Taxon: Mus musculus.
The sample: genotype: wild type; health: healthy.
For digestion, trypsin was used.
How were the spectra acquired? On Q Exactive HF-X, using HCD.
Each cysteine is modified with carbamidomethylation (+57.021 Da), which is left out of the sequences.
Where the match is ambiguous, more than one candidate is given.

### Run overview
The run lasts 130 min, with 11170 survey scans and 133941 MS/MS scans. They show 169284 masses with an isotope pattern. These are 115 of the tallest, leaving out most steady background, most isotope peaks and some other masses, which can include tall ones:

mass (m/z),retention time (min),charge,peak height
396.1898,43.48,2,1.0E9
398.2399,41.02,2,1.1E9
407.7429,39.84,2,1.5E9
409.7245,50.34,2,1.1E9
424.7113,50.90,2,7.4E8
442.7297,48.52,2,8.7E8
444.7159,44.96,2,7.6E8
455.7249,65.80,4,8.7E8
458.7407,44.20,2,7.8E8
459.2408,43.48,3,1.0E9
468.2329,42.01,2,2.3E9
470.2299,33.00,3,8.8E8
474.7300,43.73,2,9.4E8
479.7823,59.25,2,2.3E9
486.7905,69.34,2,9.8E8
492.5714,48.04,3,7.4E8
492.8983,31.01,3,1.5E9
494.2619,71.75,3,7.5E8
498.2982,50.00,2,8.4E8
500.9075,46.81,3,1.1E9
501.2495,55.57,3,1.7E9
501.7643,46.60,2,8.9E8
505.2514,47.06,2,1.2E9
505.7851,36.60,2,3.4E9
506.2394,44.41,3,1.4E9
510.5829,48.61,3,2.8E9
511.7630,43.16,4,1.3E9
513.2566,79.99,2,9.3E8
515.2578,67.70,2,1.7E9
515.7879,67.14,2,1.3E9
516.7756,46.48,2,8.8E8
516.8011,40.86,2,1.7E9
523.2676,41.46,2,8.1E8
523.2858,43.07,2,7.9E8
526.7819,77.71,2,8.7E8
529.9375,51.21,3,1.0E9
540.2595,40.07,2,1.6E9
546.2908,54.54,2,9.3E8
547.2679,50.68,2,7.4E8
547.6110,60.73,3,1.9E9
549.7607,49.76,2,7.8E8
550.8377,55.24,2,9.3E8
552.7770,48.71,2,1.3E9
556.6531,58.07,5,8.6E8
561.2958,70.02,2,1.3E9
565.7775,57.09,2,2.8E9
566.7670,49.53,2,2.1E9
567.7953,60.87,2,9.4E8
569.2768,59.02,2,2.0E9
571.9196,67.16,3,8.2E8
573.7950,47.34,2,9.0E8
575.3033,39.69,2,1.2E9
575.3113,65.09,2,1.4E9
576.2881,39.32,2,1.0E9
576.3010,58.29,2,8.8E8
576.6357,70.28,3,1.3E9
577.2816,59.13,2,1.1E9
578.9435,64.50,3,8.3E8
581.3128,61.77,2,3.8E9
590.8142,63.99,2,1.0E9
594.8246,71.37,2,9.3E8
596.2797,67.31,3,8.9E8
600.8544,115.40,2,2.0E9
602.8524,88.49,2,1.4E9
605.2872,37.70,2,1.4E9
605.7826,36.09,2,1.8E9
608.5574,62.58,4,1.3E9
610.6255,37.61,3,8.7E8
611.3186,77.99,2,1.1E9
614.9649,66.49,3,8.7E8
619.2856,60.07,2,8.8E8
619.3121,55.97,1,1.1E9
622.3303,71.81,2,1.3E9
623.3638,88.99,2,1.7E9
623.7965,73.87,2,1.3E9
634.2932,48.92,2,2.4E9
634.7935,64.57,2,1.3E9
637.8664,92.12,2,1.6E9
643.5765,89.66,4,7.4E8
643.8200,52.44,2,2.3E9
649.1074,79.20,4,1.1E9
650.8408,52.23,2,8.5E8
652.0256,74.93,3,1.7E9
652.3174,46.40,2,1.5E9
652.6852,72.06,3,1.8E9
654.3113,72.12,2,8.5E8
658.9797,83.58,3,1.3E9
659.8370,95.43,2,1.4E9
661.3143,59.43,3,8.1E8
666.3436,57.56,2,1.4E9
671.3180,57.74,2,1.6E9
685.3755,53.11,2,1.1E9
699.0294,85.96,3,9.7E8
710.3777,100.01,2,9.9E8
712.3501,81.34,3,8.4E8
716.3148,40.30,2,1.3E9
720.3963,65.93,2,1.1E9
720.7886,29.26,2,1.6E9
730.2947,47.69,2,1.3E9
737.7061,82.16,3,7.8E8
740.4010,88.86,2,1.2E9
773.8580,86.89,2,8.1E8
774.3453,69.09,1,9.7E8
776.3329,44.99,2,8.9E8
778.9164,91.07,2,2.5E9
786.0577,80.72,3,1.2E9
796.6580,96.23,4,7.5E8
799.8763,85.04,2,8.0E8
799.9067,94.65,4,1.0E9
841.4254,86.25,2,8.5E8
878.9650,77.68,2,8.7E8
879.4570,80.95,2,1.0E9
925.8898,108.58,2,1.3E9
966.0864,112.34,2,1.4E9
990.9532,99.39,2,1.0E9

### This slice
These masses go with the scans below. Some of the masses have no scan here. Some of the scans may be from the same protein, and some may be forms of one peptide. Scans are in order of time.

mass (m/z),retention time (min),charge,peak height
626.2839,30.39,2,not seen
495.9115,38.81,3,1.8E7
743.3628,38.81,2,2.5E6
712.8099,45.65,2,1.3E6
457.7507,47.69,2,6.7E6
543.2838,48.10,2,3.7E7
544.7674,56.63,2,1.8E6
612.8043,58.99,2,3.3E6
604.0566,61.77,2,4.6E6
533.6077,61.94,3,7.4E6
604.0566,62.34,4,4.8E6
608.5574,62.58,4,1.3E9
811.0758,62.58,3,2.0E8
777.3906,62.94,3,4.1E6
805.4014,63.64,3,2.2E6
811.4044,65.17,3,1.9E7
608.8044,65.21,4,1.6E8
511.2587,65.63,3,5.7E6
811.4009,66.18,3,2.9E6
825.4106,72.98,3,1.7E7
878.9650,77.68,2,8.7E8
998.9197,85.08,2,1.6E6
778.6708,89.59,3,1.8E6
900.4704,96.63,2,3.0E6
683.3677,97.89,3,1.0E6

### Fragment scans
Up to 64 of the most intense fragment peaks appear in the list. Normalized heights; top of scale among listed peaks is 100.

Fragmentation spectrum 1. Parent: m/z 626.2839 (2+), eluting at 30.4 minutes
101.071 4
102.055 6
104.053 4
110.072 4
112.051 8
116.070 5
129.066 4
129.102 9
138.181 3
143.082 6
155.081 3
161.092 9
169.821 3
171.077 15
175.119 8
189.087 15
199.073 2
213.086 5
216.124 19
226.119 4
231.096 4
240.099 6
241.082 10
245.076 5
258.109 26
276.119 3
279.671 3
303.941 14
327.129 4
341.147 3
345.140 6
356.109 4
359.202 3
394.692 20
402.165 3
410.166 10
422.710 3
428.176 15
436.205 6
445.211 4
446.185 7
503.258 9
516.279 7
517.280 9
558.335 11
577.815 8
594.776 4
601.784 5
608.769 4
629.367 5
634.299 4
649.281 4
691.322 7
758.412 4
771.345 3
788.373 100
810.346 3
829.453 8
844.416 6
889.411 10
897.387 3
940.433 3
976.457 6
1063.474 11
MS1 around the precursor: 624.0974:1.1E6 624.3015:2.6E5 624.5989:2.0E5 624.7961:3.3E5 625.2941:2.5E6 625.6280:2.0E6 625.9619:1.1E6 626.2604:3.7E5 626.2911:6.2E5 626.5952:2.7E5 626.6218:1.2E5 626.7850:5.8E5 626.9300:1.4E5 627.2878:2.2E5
Annotated peaks:
175.12,y1
359.20,y3
503.26,y5
634.30,y6
691.32,y7
788.37,y8
394.69,y8^2
889.41,y9
445.21,y9^2
976.46,y10
1063.47,y11
189.09,b2
276.12,b3
771.35,y8-17
436.21,y9-18^2
171.08,b2-18
258.11,b3-18
345.14,b4-18
446.19,b5-18
161.09,a2
155.08,int(PG)
104.05,immonium M
Possible identities: {"STSSTPGMGSPSR": "secure"}
From: Liprin-beta-1 (Ppfibp1, Q8C8U0)

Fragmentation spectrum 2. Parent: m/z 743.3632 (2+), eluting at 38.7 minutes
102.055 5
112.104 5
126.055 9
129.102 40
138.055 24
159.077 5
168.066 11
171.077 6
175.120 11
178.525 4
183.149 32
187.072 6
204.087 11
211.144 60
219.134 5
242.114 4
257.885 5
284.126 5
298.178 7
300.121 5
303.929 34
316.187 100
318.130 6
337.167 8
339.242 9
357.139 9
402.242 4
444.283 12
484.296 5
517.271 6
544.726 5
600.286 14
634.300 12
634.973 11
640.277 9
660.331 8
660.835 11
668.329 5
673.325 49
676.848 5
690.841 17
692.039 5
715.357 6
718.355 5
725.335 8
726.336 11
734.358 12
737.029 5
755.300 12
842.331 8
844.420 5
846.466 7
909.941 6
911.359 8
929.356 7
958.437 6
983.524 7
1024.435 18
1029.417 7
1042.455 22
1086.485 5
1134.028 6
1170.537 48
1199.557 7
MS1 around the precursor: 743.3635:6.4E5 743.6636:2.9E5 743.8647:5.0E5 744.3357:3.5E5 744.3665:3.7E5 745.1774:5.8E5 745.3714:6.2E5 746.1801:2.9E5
Annotated peaks:
219.13,y2
316.19,y3
444.28,y4
846.47,y8
983.52,y9
318.13,b3
640.28,b6
755.30,b7
842.33,b8
929.36,b9
1042.46,b10
1170.54,b11
634.30,b12^2
690.84,b13^2
298.18,y3-18
171.08,b2-18
300.12,b3-18
911.36,b9-18
1024.44,b10-18
734.36,precursor-18^2
339.24,int(LKP)
102.06,immonium E
Possible identities: {"TSEANHDSSLKPLS": "secure"}
From: Carbonic anhydrase 1 (Ca1, P13634)

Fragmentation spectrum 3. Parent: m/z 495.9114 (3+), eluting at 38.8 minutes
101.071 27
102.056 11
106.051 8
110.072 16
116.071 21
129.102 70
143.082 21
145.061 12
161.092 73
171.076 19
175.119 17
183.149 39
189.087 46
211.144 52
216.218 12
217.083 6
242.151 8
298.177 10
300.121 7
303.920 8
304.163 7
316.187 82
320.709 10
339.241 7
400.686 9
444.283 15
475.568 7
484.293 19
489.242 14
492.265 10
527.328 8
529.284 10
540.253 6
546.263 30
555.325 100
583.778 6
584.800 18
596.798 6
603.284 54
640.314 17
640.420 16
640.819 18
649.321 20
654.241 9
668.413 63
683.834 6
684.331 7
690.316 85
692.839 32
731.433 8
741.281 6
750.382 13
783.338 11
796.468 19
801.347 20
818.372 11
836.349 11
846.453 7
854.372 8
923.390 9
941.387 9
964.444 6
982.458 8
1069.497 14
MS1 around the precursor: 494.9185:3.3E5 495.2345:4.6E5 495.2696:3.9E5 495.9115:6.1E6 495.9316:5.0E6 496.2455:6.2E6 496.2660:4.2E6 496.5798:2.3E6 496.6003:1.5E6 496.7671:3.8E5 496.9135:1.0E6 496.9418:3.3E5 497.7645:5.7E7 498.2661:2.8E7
The same neutral mass as scan 2, at another charge and at about the same time. Shared peaks include scan 2's y3, y4 and y8.
Annotated peaks:
106.05,y1
316.19,y3
444.28,y4
731.43,y7
846.45,y8
492.27,y9^2
584.80,y11^2
649.32,y12^2
692.84,y13^2
189.09,b2
298.18,y3-18
640.31,y12-18^2
640.82,y12-17^2
683.83,y13-18^2
684.33,y13-17^2
171.08,b2-18
300.12,b3-18
161.09,a2
339.24,int(LKP)
102.06,immonium E
110.07,immonium H
Possible identities: {"TSEANHDSSLKPLS": "secure"}
From: Carbonic anhydrase 1 (Ca1, P13634)

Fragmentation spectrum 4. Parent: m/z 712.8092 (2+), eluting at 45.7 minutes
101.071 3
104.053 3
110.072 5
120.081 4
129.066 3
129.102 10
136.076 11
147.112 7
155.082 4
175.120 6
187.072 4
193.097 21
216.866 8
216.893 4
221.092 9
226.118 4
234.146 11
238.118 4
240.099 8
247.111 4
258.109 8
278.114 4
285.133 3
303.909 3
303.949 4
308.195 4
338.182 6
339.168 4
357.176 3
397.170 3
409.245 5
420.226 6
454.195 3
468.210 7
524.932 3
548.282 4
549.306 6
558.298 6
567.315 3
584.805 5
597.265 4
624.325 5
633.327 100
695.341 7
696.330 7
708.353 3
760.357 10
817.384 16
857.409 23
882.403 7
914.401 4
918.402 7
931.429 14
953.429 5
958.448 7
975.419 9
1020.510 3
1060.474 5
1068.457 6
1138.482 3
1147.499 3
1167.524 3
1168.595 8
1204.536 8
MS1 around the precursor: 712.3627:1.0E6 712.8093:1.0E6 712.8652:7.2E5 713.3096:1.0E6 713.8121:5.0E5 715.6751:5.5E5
Annotated peaks:
147.11,y1
234.15,y2
420.23,y3
548.28,y4
760.36,y6
817.38,y7
931.43,y8
1060.47,y9
1147.50,y10
1204.54,y11
221.09,b2
278.11,b3
129.10,y1-18
914.40,y8-17
193.10,a2
101.07,immonium Q
136.08,immonium Y
Possible identities: {"GYGSENGPDQWSK": "secure"}
From: Carbonic anhydrase 1 (Ca1, P13634)

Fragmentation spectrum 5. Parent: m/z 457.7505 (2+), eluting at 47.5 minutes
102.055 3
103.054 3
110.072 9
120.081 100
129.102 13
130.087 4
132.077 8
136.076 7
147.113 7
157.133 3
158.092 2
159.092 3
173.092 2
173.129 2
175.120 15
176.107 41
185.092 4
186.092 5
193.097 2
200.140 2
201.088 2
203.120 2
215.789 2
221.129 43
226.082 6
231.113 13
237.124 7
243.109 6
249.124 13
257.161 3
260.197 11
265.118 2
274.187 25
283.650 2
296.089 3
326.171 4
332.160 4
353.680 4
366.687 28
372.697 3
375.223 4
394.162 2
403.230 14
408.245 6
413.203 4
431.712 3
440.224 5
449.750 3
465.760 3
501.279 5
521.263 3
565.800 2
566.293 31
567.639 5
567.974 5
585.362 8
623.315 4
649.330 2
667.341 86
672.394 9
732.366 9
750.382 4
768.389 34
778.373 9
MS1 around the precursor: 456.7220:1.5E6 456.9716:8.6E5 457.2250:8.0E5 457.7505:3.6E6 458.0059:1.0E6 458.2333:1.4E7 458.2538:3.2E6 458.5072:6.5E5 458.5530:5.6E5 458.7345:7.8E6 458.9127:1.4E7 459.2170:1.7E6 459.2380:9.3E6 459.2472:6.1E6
Annotated peaks:
147.11,y1
260.20,y2
375.22,y3
585.36,y5
672.39,y6
243.11,b2
768.39,b7
129.10,y1-18
130.09,y1-17
226.08,b2-17
750.38,b7-18
Possible identities: {"NQSPIDIK": "favoured"}
From: Carbonic anhydrase 1 (Ca1, P13634), if the peptide is right

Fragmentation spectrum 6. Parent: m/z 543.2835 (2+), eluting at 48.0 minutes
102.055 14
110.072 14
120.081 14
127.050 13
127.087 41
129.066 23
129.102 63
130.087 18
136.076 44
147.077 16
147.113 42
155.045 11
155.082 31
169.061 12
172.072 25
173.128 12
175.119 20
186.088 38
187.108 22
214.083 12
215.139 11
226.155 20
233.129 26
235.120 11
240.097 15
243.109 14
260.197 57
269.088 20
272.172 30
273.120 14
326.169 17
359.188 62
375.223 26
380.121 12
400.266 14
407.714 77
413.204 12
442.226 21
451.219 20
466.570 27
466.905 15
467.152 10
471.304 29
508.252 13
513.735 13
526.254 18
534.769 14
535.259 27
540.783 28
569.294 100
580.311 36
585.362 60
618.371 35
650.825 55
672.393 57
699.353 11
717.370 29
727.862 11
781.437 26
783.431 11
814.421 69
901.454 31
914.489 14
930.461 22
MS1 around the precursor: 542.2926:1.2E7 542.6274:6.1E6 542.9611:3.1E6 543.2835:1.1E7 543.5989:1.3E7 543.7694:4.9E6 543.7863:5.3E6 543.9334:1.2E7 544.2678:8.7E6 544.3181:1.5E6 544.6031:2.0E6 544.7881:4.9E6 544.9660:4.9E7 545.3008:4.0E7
Annotated peaks:
147.11,y1
260.20,y2
375.22,y3
585.36,y5
672.39,y6
914.49,y8
172.07,b2
129.10,y1-18
130.09,y1-17
783.43,y7-17
155.05,b2-17
269.09,b3-17
534.77,precursor-17^2
326.17,int(PID)
413.20,int(SPID)
Possible identities: {"GNNQSPIDIK": "secure"}
From: Carbonic anhydrase 1 (Ca1, P13634)

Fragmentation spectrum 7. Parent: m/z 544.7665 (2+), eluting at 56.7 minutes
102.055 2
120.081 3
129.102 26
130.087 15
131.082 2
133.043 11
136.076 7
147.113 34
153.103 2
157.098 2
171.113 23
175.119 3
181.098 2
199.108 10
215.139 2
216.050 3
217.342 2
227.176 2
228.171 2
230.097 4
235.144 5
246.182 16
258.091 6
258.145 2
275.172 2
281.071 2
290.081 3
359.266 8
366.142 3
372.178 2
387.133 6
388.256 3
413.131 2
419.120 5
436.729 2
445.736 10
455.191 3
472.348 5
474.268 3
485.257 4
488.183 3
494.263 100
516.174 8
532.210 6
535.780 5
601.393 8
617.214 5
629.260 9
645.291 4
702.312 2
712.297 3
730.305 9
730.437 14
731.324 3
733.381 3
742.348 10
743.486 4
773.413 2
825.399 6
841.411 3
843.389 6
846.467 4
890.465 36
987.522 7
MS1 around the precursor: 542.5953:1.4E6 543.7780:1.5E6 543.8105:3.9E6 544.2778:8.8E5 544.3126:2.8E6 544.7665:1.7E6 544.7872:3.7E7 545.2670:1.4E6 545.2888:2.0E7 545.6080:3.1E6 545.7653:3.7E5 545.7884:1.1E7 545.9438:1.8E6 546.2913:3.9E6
Annotated peaks: no ion series assigned
Possible identities: no peptide assigned
Several fragments fit a peptide of similar m/z: TPCEEILVK/2 at m/z 544.79, with y1 147.11, b2 199.11, y2 246.18, y3 359.27, y4 472.35, b4 488.18, y5 601.39, b6 730.31, y6 730.44, b7 843.39, y7 890.47, y8 987.52

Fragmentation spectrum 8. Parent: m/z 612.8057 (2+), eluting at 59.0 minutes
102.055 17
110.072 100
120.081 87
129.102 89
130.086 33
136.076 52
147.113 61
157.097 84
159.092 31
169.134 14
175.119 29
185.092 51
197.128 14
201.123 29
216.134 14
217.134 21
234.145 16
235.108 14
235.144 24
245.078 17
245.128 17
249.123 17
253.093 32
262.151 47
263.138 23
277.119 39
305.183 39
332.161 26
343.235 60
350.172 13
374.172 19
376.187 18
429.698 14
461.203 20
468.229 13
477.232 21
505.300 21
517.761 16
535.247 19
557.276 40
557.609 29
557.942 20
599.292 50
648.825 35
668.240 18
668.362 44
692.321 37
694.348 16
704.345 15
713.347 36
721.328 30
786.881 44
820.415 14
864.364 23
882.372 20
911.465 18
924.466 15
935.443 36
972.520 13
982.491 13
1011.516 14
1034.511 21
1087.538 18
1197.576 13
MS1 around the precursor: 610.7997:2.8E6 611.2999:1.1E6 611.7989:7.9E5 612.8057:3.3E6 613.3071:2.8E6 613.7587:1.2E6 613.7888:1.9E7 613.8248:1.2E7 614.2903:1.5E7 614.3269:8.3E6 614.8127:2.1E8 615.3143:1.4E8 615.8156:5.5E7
Annotated peaks:
147.11,y1
343.24,y3
972.52,y8
1087.54,y9
253.09,b2
668.24,b5
882.37,b7
129.10,y1-18
130.09,y1-17
864.36,b7-18
110.07,immonium H
159.09,immonium W
Possible identities: {"HDNWDLTPVK": "secure"}
From: Serum paraoxonase/lactonase 3 (Pon3, Q62087)
Likely also present: EDAGWYTVSAK/2 at m/z 613.79, with b2 245.08, y3 305.18, y5 505.30, y6 668.36, y8 911.47

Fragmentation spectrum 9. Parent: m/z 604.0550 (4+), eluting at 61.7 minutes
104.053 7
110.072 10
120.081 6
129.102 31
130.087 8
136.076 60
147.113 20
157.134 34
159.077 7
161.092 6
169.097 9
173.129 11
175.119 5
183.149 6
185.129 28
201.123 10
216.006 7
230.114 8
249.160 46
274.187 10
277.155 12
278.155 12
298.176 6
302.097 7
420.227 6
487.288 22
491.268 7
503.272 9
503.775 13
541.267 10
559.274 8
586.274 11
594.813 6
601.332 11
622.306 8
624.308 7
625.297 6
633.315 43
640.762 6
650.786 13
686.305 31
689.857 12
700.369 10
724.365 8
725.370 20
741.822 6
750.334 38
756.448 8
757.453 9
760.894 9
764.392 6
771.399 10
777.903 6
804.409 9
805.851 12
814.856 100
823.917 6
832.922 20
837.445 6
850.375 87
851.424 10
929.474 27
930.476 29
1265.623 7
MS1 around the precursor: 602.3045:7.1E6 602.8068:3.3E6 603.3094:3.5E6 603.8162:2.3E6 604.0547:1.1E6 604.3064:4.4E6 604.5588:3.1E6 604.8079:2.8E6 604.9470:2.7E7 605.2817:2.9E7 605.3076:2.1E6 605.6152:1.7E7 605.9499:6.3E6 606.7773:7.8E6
Annotated peaks:
147.11,y1
487.29,y5
601.33,y6
764.39,y7
851.42,y8
771.40,y22^3
625.30,b12^2
129.10,y1-18
130.09,y1-17
201.12,y2-17
161.09,a2
110.07,immonium H
136.08,immonium Y
Possible identities: {"TSEANHD[Dehydrated]SSLKPLSISYNPATAK": "outside chance", "T[Dehydrated]SEANHDSSLKPLSISYNPATAK": "outside chance", "TSEANHDS[Dehydrated]SLKPLSISYNPATAK": "outside chance", "TSEANHDSS[Dehydrated]LKPLSISYNPATAK": "outside chance"}
The doubt is over which residue is modified.
From: Carbonic anhydrase 1 (Ca1, P13634), if the peptide is right

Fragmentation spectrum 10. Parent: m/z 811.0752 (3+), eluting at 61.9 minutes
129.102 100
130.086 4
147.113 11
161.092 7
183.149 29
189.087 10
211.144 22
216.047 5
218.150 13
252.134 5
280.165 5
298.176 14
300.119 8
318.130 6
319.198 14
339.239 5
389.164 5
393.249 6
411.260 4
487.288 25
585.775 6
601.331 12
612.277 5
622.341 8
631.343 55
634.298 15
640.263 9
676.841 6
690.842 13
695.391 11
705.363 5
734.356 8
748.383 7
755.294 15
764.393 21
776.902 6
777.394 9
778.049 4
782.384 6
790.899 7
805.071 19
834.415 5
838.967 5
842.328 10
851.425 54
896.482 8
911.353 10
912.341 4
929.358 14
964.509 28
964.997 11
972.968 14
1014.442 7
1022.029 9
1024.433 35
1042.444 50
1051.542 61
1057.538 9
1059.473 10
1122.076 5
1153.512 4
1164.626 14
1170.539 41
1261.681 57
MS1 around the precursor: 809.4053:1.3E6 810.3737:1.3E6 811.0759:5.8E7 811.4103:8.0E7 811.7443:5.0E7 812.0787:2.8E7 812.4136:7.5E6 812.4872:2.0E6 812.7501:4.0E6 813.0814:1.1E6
Compared with scan 3, this peptide measures about 945.49 Da heavier. Shared peaks include that scan's b2. Shifted by that mass, divided by the ion's charge: that scan's y1 to 1051.54 (y10 here), y3 to 1261.68 (y12 here), y11^2 to 1057.54 (y20^2 here), y12^2 to 1122.08 (y21^2 here).
Annotated peaks:
147.11,y1
218.15,y2
319.20,y3
487.29,y5
601.33,y6
764.39,y7
851.43,y8
964.51,y9
1051.54,y10
1164.63,y11
1261.68,y12
631.34,y12^2
695.39,y13^2
838.97,y16^2
896.48,y17^2
1022.03,y19^2
1057.54,y20^2
705.36,y20^3
1122.08,y21^2
748.38,y21^3
777.39,y22^3
189.09,b2
318.13,b3
389.16,b4
640.26,b6
755.29,b7
842.33,b8
929.36,b9
1042.44,b10
1170.54,b11
585.78,b11^2
634.30,b12^2
690.84,b13^2
734.36,b14^2
790.90,b15^2
834.42,b16^2
972.97,b18^2
129.10,y1-18
130.09,y1-17
622.34,y12-18^2
300.12,b3-18
911.35,b9-18
912.34,b9-17
1024.43,b10-18
1153.51,b11-17
782.38,b15-17^2
161.09,a2
612.28,a6
1014.44,a10
805.07,precursor-18^3
183.15,int(PL-28)
211.14,int(PL)
280.17,int(PLS-18)
298.18,int(PLS)
339.24,int(LKP)
411.26,int(PLSI)
Possible identities: {"TSEANHDSSLKPLSISYNPATAK": "secure"}
From: Carbonic anhydrase 1 (Ca1, P13634)

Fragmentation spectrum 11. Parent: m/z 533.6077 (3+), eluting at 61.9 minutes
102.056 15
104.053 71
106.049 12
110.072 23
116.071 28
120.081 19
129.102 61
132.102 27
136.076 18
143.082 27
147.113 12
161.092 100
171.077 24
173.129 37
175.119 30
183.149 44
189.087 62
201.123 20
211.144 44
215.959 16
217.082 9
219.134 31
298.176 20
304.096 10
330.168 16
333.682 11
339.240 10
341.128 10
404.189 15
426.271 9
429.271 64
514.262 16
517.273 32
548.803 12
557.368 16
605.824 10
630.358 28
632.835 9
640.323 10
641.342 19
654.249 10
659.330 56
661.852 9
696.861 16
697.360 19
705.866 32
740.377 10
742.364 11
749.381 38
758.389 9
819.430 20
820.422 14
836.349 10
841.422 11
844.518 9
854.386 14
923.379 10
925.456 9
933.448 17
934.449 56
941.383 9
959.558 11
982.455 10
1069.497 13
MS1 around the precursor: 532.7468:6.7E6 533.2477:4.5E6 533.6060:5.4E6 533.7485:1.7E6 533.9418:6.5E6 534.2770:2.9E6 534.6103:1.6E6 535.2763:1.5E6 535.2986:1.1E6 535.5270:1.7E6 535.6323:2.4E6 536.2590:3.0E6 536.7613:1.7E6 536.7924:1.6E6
Relative to scan 3, this peptide measures about 113.09 Da heavier. The peaks in common include that scan's b2. Shifted by that mass, divided by the ion's charge: scan 3's y1 to 219.13 (y2 here), y3 to 429.27 (y4 here), y4 to 557.37 (y5 here), y7 to 844.52 (y8 here), y9^2 to 548.80 (y10^2 here).
Annotated peaks:
132.10,y1
219.13,y2
429.27,y4
557.37,y5
844.52,y8
548.80,y10^2
605.82,y11^2
641.34,y12^2
705.87,y13^2
749.38,y14^2
189.09,b2
201.12,y2-18
632.84,y12-17^2
696.86,y13-18^2
740.38,y14-18^2
171.08,b2-18
161.09,a2
298.18,int(PLS)
339.24,int(LKP)
426.27,int(SLKP)
102.06,immonium E
110.07,immonium H
697.36,y13-18^2+i
Possible identities: {"TSEANHDSSLKPLSI": "secure"}
From: Carbonic anhydrase 1 (Ca1, P13634)

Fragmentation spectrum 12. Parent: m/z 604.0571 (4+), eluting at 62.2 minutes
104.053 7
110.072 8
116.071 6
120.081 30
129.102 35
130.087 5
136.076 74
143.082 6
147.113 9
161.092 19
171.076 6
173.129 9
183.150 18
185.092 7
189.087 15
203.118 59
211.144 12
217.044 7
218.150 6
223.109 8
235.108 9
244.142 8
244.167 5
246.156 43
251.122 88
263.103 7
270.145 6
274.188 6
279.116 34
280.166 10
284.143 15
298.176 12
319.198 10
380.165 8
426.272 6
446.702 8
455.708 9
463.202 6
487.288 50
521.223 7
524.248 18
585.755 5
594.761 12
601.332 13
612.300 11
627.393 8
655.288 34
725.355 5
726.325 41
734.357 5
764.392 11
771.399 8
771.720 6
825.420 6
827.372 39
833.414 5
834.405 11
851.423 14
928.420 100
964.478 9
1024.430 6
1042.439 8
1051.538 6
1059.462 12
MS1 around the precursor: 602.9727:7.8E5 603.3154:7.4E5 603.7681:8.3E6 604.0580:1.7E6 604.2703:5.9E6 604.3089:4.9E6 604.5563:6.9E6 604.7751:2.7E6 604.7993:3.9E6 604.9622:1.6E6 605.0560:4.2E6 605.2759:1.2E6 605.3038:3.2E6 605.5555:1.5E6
Annotated peaks:
147.11,y1
218.15,y2
319.20,y3
487.29,y5
601.33,y6
764.39,y7
851.42,y8
1051.54,y10
771.40,y22^3
189.09,b2
1024.43,b10
725.36,b14^2
825.42,b16^2
129.10,y1-18
130.09,y1-17
833.41,y8-18
834.41,y8-17
171.08,b2-18
161.09,a2
270.15,int(PAT)
280.17,int(PLS-18)
298.18,int(PLS)
426.27,int(SLKP)
110.07,immonium H
136.08,immonium Y
Possible identities: {"TSEANHD[Dehydrated]SSLKPLSISYNPATAK": "outside chance", "TSEANHDS[Dehydrated]SLKPLSISYNPATAK": "outside chance", "TSEANHDSS[Dehydrated]LKPLSISYNPATAK": "outside chance", "TSE[Dehydrated]ANHDSSLKPLSISYNPATAK": "outside chance"}
The doubt is over which residue is modified.
From: Carbonic anhydrase 1 (Ca1, P13634), if the peptide is right

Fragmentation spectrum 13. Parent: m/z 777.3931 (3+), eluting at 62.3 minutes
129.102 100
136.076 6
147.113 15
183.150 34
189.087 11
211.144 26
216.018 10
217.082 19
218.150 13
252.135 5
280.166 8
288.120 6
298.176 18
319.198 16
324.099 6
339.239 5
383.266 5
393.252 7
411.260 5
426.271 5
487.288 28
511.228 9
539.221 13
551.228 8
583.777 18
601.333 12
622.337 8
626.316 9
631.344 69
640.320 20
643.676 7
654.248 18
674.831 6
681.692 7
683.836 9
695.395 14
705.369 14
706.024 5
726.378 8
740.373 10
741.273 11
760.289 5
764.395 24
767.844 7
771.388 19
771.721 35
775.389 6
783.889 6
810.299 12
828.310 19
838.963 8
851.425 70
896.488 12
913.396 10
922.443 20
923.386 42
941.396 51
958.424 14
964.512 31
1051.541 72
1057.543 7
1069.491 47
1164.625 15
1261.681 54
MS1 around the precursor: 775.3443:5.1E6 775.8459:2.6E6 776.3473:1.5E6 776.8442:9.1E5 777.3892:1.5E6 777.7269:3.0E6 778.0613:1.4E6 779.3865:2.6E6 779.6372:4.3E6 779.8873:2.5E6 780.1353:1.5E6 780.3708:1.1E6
Compared with scan 10, the neutral mass is about 101.05 Da lighter. The peaks in common include scan 10's y11, y12, y12^2, y13^2, y16^2, y17^2, y20^2 and y20^3. Moved by the same mass: that scan's b3 to 217.08 (b2 here), b4 to 288.12 (b3 here), b6 to 539.22 (b5 here), b7 to 654.25 (b6 here), b8 to 741.27 (b7 here).
Annotated peaks:
147.11,y1
218.15,y2
319.20,y3
487.29,y5
601.33,y6
764.40,y7
851.43,y8
964.51,y9
1051.54,y10
1164.63,y11
1261.68,y12
631.34,y12^2
695.40,y13^2
838.96,y16^2
896.49,y17^2
681.69,y19^3
1057.54,y20^2
705.37,y20^3
217.08,b2
288.12,b3
539.22,b5
654.25,b6
741.27,b7
828.31,b8
941.40,b9
1069.49,b10
583.78,b11^2
640.32,b12^2
683.84,b13^2
740.37,b14^2
783.89,b15^2
922.44,b17^2
129.10,y1-18
622.34,y12-18^2
810.30,b8-18
923.39,b9-18
674.83,b13-18^2
189.09,a2
511.23,a5
913.40,a9
771.39,precursor-18^3
771.72,precursor-17^3
183.15,int(PL-28)
211.14,int(PL)
280.17,int(PLS-18)
298.18,int(PLS)
339.24,int(LKP)
411.26,int(PLSI)
426.27,int(SLKP)
136.08,immonium Y
Possible identities: {"SEANHDSSLKPLSISYNPATAK": "secure"}
From: Carbonic anhydrase 1 (Ca1, P13634)

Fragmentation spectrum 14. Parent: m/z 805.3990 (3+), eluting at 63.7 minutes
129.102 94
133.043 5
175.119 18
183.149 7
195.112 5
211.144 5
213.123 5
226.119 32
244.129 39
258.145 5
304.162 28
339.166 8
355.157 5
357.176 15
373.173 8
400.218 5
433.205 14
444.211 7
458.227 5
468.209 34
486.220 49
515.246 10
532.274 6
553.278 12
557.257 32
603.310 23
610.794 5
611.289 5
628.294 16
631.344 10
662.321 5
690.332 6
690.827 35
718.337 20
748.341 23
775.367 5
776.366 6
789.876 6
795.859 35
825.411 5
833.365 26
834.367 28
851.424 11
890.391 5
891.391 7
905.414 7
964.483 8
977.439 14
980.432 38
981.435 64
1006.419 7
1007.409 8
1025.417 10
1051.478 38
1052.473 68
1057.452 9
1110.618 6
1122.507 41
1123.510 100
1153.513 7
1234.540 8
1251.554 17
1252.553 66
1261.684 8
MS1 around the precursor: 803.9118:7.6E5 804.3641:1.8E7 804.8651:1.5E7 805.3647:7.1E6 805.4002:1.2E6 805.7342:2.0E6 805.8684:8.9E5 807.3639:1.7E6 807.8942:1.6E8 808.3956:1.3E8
Annotated peaks: no ion series assigned
Possible identities: no peptide assigned

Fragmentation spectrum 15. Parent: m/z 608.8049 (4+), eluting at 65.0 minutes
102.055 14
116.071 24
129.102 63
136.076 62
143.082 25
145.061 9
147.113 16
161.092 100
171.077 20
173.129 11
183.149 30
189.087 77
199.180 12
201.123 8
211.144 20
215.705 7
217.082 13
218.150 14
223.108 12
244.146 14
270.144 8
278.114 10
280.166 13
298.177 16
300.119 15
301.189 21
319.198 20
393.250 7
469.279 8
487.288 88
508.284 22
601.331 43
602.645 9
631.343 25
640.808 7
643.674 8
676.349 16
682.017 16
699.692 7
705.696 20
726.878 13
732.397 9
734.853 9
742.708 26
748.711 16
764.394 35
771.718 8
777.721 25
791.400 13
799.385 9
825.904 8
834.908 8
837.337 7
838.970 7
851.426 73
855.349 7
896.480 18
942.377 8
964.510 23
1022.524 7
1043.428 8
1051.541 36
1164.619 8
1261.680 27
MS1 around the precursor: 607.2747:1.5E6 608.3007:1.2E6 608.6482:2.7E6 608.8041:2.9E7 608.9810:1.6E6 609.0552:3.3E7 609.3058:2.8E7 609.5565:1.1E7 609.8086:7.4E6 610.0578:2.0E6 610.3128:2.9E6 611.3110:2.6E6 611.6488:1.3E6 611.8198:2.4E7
Against scan 10, the neutral mass is about 0.99 Da heavier. Recurring here: that scan's y8, y9, y10, y11, y12, y12^2, y16^2 and y17^2. Shifted by that mass, divided by the ion's charge: that scan's b10 to 1043.43, b14^2 to 734.85, b15^2 to 791.40, b16^2 to 834.91, y19^2 to 1022.52.
Annotated peaks:
147.11,y1
218.15,y2
319.20,y3
487.29,y5
244.15,y5^2
601.33,y6
764.39,y7
851.43,y8
964.51,y9
1051.54,y10
1164.62,y11
1261.68,y12
631.34,y12^2
838.97,y16^2
896.48,y17^2
643.67,y18^3
1022.52,y19^2
682.02,y19^3
705.70,y20^3
748.71,y21^3
777.72,y22^3
189.09,b2
1043.43,b10
734.85,b14^2
791.40,b15^2
834.91,b16^2
129.10,y1-18
201.12,y2-17
301.19,y3-18
469.28,y5-18
171.08,b2-18
300.12,b3-18
825.90,b16-18^2
161.09,a2
183.15,int(PL-28)
211.14,int(PL)
217.08,int(SE)
270.14,int(PAT)
278.11,int(YN)
280.17,int(PLS-18)
298.18,int(PLS)
102.06,immonium E
136.08,immonium Y
Possible identities: {"TSEAN[Deamidated]HDSSLKPLSISYNPATAK": "probable"}
From: Carbonic anhydrase 1 (Ca1, P13634)

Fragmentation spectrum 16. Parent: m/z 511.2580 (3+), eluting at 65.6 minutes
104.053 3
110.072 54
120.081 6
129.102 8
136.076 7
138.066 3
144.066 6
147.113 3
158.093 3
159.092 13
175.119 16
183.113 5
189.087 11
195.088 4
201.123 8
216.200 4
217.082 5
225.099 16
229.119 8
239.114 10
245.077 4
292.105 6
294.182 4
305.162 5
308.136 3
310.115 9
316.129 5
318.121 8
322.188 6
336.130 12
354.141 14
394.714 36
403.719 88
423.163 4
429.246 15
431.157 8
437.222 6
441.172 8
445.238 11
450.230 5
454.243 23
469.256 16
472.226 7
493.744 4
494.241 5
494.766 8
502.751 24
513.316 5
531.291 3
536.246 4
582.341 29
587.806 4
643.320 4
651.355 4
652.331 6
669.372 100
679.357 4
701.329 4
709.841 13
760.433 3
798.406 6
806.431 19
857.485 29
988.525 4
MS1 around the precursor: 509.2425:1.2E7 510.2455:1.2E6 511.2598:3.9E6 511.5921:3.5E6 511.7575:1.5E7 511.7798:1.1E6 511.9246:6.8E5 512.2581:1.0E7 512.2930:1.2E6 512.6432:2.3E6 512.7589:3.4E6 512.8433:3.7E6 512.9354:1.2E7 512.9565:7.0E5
Annotated peaks:
175.12,y1
531.29,y4
760.43,y6
857.49,y7
429.25,y7^2
988.53,y8
494.77,y8^2
587.81,y9^2
652.33,y10^2
709.84,y11^2
229.12,b2
158.09,y1-17
643.32,y10-18^2
701.33,y11-17^2
201.12,a2
104.05,immonium M
159.09,immonium W
Possible identities: {"LDEWMPTKENLR": "secure"}
From: Large ribosomal subunit protein mL39 (Mrpl39, Q9JKF7)
Likely also present: DTHSLFFR/2 at m/z 511.76, with b2 217.08, y2 322.19, b3 354.14, b4 441.17, y3 469.26, y4 582.34, y5 669.37, y6 806.43

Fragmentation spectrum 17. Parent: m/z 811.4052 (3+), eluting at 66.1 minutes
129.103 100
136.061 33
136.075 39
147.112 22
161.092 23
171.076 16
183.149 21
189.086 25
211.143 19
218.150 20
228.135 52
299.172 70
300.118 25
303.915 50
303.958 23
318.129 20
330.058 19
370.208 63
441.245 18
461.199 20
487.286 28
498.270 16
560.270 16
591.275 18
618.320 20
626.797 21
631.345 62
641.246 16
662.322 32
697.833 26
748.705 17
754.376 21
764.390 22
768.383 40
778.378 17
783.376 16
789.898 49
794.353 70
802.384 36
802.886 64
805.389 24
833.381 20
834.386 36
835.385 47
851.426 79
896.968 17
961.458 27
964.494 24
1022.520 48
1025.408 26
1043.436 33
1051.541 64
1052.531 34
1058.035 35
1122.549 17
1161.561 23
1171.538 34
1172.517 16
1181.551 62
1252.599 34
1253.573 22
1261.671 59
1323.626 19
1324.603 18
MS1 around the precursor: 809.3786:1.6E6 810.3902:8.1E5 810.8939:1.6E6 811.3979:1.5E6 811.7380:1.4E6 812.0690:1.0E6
Same neutral mass as scan 15, at another charge. Shared peaks include scan 15's y7, y8, y9, y10, y12, y12^2, y19^2 and y21^3.
Annotated peaks:
147.11,y1
218.15,y2
487.29,y5
764.39,y7
851.43,y8
964.49,y9
1051.54,y10
1261.67,y12
631.35,y12^2
1022.52,y19^2
1058.04,y20^2
1122.55,y21^2
748.71,y21^3
189.09,b2
318.13,b3
641.25,b6
1043.44,b10
1171.54,b11
129.10,y1-18
834.39,y8-17
171.08,b2-18
300.12,b3-18
1025.41,b10-18
161.09,a2
805.39,precursor-18^3
136.08,immonium Y
Possible identities: {"TSEAN[Deamidated]HDSSLKPLSISYNPATAK": "probable"}
From: Carbonic anhydrase 1 (Ca1, P13634)

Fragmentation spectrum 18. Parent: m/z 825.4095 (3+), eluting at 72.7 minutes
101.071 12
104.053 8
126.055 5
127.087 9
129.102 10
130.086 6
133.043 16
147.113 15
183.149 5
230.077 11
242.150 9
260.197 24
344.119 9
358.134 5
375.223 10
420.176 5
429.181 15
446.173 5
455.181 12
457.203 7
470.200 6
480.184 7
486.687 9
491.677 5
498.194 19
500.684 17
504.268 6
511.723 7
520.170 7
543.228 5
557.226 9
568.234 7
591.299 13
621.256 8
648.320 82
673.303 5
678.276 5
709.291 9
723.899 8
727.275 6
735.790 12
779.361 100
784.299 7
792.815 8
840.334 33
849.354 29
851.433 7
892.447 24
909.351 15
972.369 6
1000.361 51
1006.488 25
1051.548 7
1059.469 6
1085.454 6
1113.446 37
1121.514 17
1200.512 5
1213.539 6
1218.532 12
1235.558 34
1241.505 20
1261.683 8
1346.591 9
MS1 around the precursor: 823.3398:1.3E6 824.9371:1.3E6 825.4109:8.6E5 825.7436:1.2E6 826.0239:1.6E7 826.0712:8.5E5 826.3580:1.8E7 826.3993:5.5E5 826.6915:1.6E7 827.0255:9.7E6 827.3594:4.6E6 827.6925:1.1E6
Annotated peaks: no ion series assigned
Possible identities: none found

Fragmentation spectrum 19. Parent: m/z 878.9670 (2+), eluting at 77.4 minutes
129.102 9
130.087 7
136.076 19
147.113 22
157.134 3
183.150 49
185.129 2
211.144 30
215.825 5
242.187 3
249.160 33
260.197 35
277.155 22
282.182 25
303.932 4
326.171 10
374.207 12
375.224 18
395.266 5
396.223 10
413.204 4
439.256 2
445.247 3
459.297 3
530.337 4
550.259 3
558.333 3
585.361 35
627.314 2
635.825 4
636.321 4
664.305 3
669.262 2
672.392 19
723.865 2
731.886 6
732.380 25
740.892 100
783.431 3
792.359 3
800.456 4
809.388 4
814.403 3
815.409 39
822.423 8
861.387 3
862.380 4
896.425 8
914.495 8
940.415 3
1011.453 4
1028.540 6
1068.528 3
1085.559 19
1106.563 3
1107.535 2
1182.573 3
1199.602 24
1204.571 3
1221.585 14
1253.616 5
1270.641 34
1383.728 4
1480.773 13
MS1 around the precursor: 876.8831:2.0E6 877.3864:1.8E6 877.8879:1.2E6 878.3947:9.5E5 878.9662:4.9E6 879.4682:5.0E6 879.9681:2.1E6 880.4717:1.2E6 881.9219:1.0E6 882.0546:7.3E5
Against scan 6, this peptide measures about 671.37 Da heavier. Shared peaks include scan 6's y1, y2, y3, y5, y6 and y8.
Annotated peaks:
147.11,y1
260.20,y2
375.22,y3
585.36,y5
672.39,y6
800.46,y7
914.50,y8
1028.54,y9
1199.60,y11
1270.64,y12
635.83,y12^2
1383.73,y13
1480.77,y14
740.89,y14^2
822.42,y15^2
277.16,b2
374.21,b3
558.33,b5
129.10,y1-18
130.09,y1-17
242.19,y2-18
783.43,y7-17
1182.57,y11-17
1253.62,y12-17
627.31,y12-17^2
731.89,y14-18^2
732.38,y14-17^2
249.16,a2
530.34,a5
157.13,int(IA-28)
183.15,int(PI-28)
185.13,int(IA)
211.14,int(PI)
282.18,int(PIA)
326.17,int(PID)
396.22,int(PIAN)
413.20,int(SPID)
439.26,int(PIDI)
445.25,int(YPIA)
136.08,immonium Y
636.32,y12^2+i
Possible identities: {"LYPIANGNNQSPIDIK": "secure"}
From: Carbonic anhydrase 1 (Ca1, P13634)

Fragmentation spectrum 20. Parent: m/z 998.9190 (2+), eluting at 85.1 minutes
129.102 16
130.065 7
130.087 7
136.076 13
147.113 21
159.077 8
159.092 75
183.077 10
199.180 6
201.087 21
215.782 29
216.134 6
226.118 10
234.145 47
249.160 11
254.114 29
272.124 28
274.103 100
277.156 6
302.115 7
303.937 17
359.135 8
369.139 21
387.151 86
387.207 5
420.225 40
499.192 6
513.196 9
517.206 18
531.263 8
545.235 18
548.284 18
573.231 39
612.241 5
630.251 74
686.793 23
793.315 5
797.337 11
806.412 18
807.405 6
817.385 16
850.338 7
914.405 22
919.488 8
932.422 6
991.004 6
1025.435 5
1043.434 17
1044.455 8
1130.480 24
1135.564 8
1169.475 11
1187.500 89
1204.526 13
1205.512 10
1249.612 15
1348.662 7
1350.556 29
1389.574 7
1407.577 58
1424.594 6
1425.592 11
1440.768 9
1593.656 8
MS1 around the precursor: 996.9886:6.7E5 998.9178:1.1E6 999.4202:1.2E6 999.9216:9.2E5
Relative to scan 4, the neutral mass is about 572.22 Da heavier. Recurring here: that scan's y1, y2, y3, y4, y7 and y11. Shifted by that mass: that scan's b2 to 793.32 (b7 here), b3 to 850.34 (b8 here).
Annotated peaks:
147.11,y1
234.15,y2
420.23,y3
548.28,y4
817.39,y7
1204.53,y11
201.09,b2
272.12,b3
387.15,b4
573.23,b5
630.25,b6
793.32,b7
850.34,b8
129.10,y1-18
130.09,y1-17
216.13,y2-18
914.41,y8-17
1130.48,y10-17
1187.50,y11-17
1350.56,y12-17
1407.58,y13-17
1593.66,y14-17
797.34,y14-17^2
183.08,b2-18
254.11,b3-18
369.14,b4-18
612.24,b6-18
545.24,a5
159.08,int(SA)
274.10,int(SAD)
302.12,int(DW)
359.14,int(DWG)
517.21,int(DQWS)
136.08,immonium Y
159.09,immonium W
Possible identities: {"[Acetyl]-ASADWGYGSENGPDQWSK": "secure"}
From: Carbonic anhydrase 1 (Ca1, P13634)

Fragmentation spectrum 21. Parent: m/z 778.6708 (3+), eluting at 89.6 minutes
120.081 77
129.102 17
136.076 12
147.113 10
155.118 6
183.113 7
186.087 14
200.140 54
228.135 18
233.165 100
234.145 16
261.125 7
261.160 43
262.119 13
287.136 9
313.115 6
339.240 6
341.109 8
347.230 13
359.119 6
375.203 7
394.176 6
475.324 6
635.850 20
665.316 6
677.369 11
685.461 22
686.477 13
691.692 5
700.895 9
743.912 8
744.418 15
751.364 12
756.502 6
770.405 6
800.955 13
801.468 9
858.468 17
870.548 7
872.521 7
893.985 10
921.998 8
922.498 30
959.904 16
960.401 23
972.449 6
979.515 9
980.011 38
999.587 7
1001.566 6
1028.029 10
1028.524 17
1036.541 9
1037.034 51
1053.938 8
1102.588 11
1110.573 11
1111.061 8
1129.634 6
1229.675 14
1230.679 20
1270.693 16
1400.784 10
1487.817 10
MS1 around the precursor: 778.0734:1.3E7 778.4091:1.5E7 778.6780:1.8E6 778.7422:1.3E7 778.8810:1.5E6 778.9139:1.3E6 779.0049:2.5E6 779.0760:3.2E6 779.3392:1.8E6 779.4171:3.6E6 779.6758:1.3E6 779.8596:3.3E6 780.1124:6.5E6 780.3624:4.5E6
Annotated peaks:
147.11,y1
234.15,y2
394.18,y3
959.90,y15^2
1053.94,y17^2
228.14,b2
129.10,y1-18
200.14,a2
136.08,immonium Y
960.40,y15^2+i
Possible identities: {"NISTPYSCAMHLSEWYCSK": "probable"}
From: Large ribosomal subunit protein mL39 (Mrpl39, Q9JKF7)

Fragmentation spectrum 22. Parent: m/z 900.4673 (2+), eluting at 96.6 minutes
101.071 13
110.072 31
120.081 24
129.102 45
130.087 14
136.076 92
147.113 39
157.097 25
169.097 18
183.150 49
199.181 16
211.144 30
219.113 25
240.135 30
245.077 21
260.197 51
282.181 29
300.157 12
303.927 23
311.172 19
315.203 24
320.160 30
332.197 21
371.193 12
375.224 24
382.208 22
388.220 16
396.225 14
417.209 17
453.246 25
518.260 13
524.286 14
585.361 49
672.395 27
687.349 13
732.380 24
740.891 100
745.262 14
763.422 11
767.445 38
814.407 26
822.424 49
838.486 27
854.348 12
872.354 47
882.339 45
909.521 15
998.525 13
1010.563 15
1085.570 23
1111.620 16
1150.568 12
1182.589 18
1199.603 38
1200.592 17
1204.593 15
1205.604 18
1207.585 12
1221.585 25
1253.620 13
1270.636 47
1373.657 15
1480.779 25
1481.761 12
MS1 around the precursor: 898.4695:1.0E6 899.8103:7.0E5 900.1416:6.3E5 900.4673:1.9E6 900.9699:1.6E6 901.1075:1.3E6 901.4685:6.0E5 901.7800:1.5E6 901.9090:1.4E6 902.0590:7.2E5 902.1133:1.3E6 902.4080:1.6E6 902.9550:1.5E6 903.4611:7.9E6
Against scan 19, the neutral mass is about 43.00 Da heavier. Recurring here: that scan's y3, y5, y6, y11, y12, y14, y14^2 and y15^2. Shifted by that mass: scan 19's b2 to 320.16, b3 to 417.21.
Annotated peaks:
147.11,y1
260.20,y2
375.22,y3
585.36,y5
672.40,y6
1199.60,y11
1270.64,y12
1480.78,y14
740.89,y14^2
822.42,y15^2
157.10,b1
320.16,b2
417.21,b3
130.09,y1-17
1253.62,y12-17
732.38,y14-17^2
129.10,a1
183.15,int(PI-28)
211.14,int(PI)
282.18,int(PIA)
396.23,int(PIAN)
453.25,int(PIANG)
101.07,immonium Q
136.08,immonium Y
Possible identities: {"[Carbamyl]-LYPIANGNNQSPIDIK": "favoured"}
From: Carbonic anhydrase 1 (Ca1, P13634), if the peptide is right

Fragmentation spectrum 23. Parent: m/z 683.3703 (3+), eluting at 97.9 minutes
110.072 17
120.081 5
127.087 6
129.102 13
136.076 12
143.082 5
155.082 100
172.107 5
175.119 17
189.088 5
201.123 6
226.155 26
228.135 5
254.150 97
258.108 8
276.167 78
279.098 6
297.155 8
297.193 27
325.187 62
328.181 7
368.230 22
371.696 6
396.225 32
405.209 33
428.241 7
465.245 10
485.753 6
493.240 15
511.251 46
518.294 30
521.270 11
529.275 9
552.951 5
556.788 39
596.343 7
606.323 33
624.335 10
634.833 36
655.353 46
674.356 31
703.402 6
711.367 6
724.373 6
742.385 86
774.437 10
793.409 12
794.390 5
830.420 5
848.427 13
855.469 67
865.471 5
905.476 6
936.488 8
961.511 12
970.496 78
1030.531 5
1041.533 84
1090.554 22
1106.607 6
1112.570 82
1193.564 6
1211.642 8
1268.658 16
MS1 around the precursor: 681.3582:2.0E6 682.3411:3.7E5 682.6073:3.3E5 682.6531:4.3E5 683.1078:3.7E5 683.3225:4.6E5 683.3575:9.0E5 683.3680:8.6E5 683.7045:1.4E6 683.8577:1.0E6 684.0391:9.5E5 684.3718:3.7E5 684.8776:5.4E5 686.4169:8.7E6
Annotated peaks:
703.40,y6
774.44,y7
905.48,y8
189.09,b2
1030.53,b9
129.10,y1-18
Possible identities: {"TSLETQKLELMAEISNLK": "probable"}
From: Liprin-beta-1 (Ppfibp1, Q8C8U0)

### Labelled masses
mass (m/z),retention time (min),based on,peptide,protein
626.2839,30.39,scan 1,STSSTPGMGSPSR,Ppfibp1
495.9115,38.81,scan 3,TSEANHDSSLKPLS,Ca1
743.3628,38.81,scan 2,TSEANHDSSLKPLS,Ca1
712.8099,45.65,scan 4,GYGSENGPDQWSK,Ca1
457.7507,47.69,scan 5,NQSPIDIK (uncertain),"Ca1, if the peptide is right"
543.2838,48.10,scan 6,GNNQSPIDIK,Ca1
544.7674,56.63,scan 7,unknown,-
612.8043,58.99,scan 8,HDNWDLTPVK,Pon3
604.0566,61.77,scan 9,TSEANHD[Dehydrated]SSLKPLSISYNPATAK (only a guess),"Ca1, if the peptide is right"
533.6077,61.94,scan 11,TSEANHDSSLKPLSI,Ca1
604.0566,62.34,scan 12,TSEANHD[Dehydrated]SSLKPLSISYNPATAK (only a guess),"Ca1, if the peptide is right"
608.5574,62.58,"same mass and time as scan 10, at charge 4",TSEANHDSSLKPLSISYNPATAK,Ca1
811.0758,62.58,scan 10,TSEANHDSSLKPLSISYNPATAK,Ca1
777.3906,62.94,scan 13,SEANHDSSLKPLSISYNPATAK,Ca1
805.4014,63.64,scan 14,unknown,-
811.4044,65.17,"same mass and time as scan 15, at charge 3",TSEAN[Deamidated]HDSSLKPLSISYNPATAK,Ca1
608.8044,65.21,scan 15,TSEAN[Deamidated]HDSSLKPLSISYNPATAK,Ca1
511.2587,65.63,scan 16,LDEWMPTKENLR,Mrpl39
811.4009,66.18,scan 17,TSEAN[Deamidated]HDSSLKPLSISYNPATAK,Ca1
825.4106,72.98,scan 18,unknown,-
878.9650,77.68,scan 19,LYPIANGNNQSPIDIK,Ca1
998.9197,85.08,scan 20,[Acetyl]-ASADWGYGSENGPDQWSK,Ca1
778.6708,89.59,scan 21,NISTPYSCAMHLSEWYCSK,Mrpl39
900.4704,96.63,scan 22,[Carbamyl]-LYPIANGNNQSPIDIK (uncertain),"Ca1, if the peptide is right"
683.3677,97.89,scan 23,TSLETQKLELMAEISNLK,Ppfibp1

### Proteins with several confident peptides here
- Scans 1 and 23: 2 peptides of Liprin-beta-1 (Ppfibp1, Q8C8U0). These scans cover residues 163-180 and 346-358 of its 969 residues.
- Scans 2, 3, 4, 6, 10, 11, 13, 15, 17, 19 and 20: 8 peptides of Carbonic anhydrase 1 (Ca1, P13634). These scans cover residues 2-58 of its 261 residues. Scans 5, 9, 12 and 22 may belong here too.
- Scans 16 and 21: 2 peptides of Large ribosomal subunit protein mL39 (Mrpl39, Q9JKF7). These scans cover residues 81-99 and 186-197 of its 336 residues.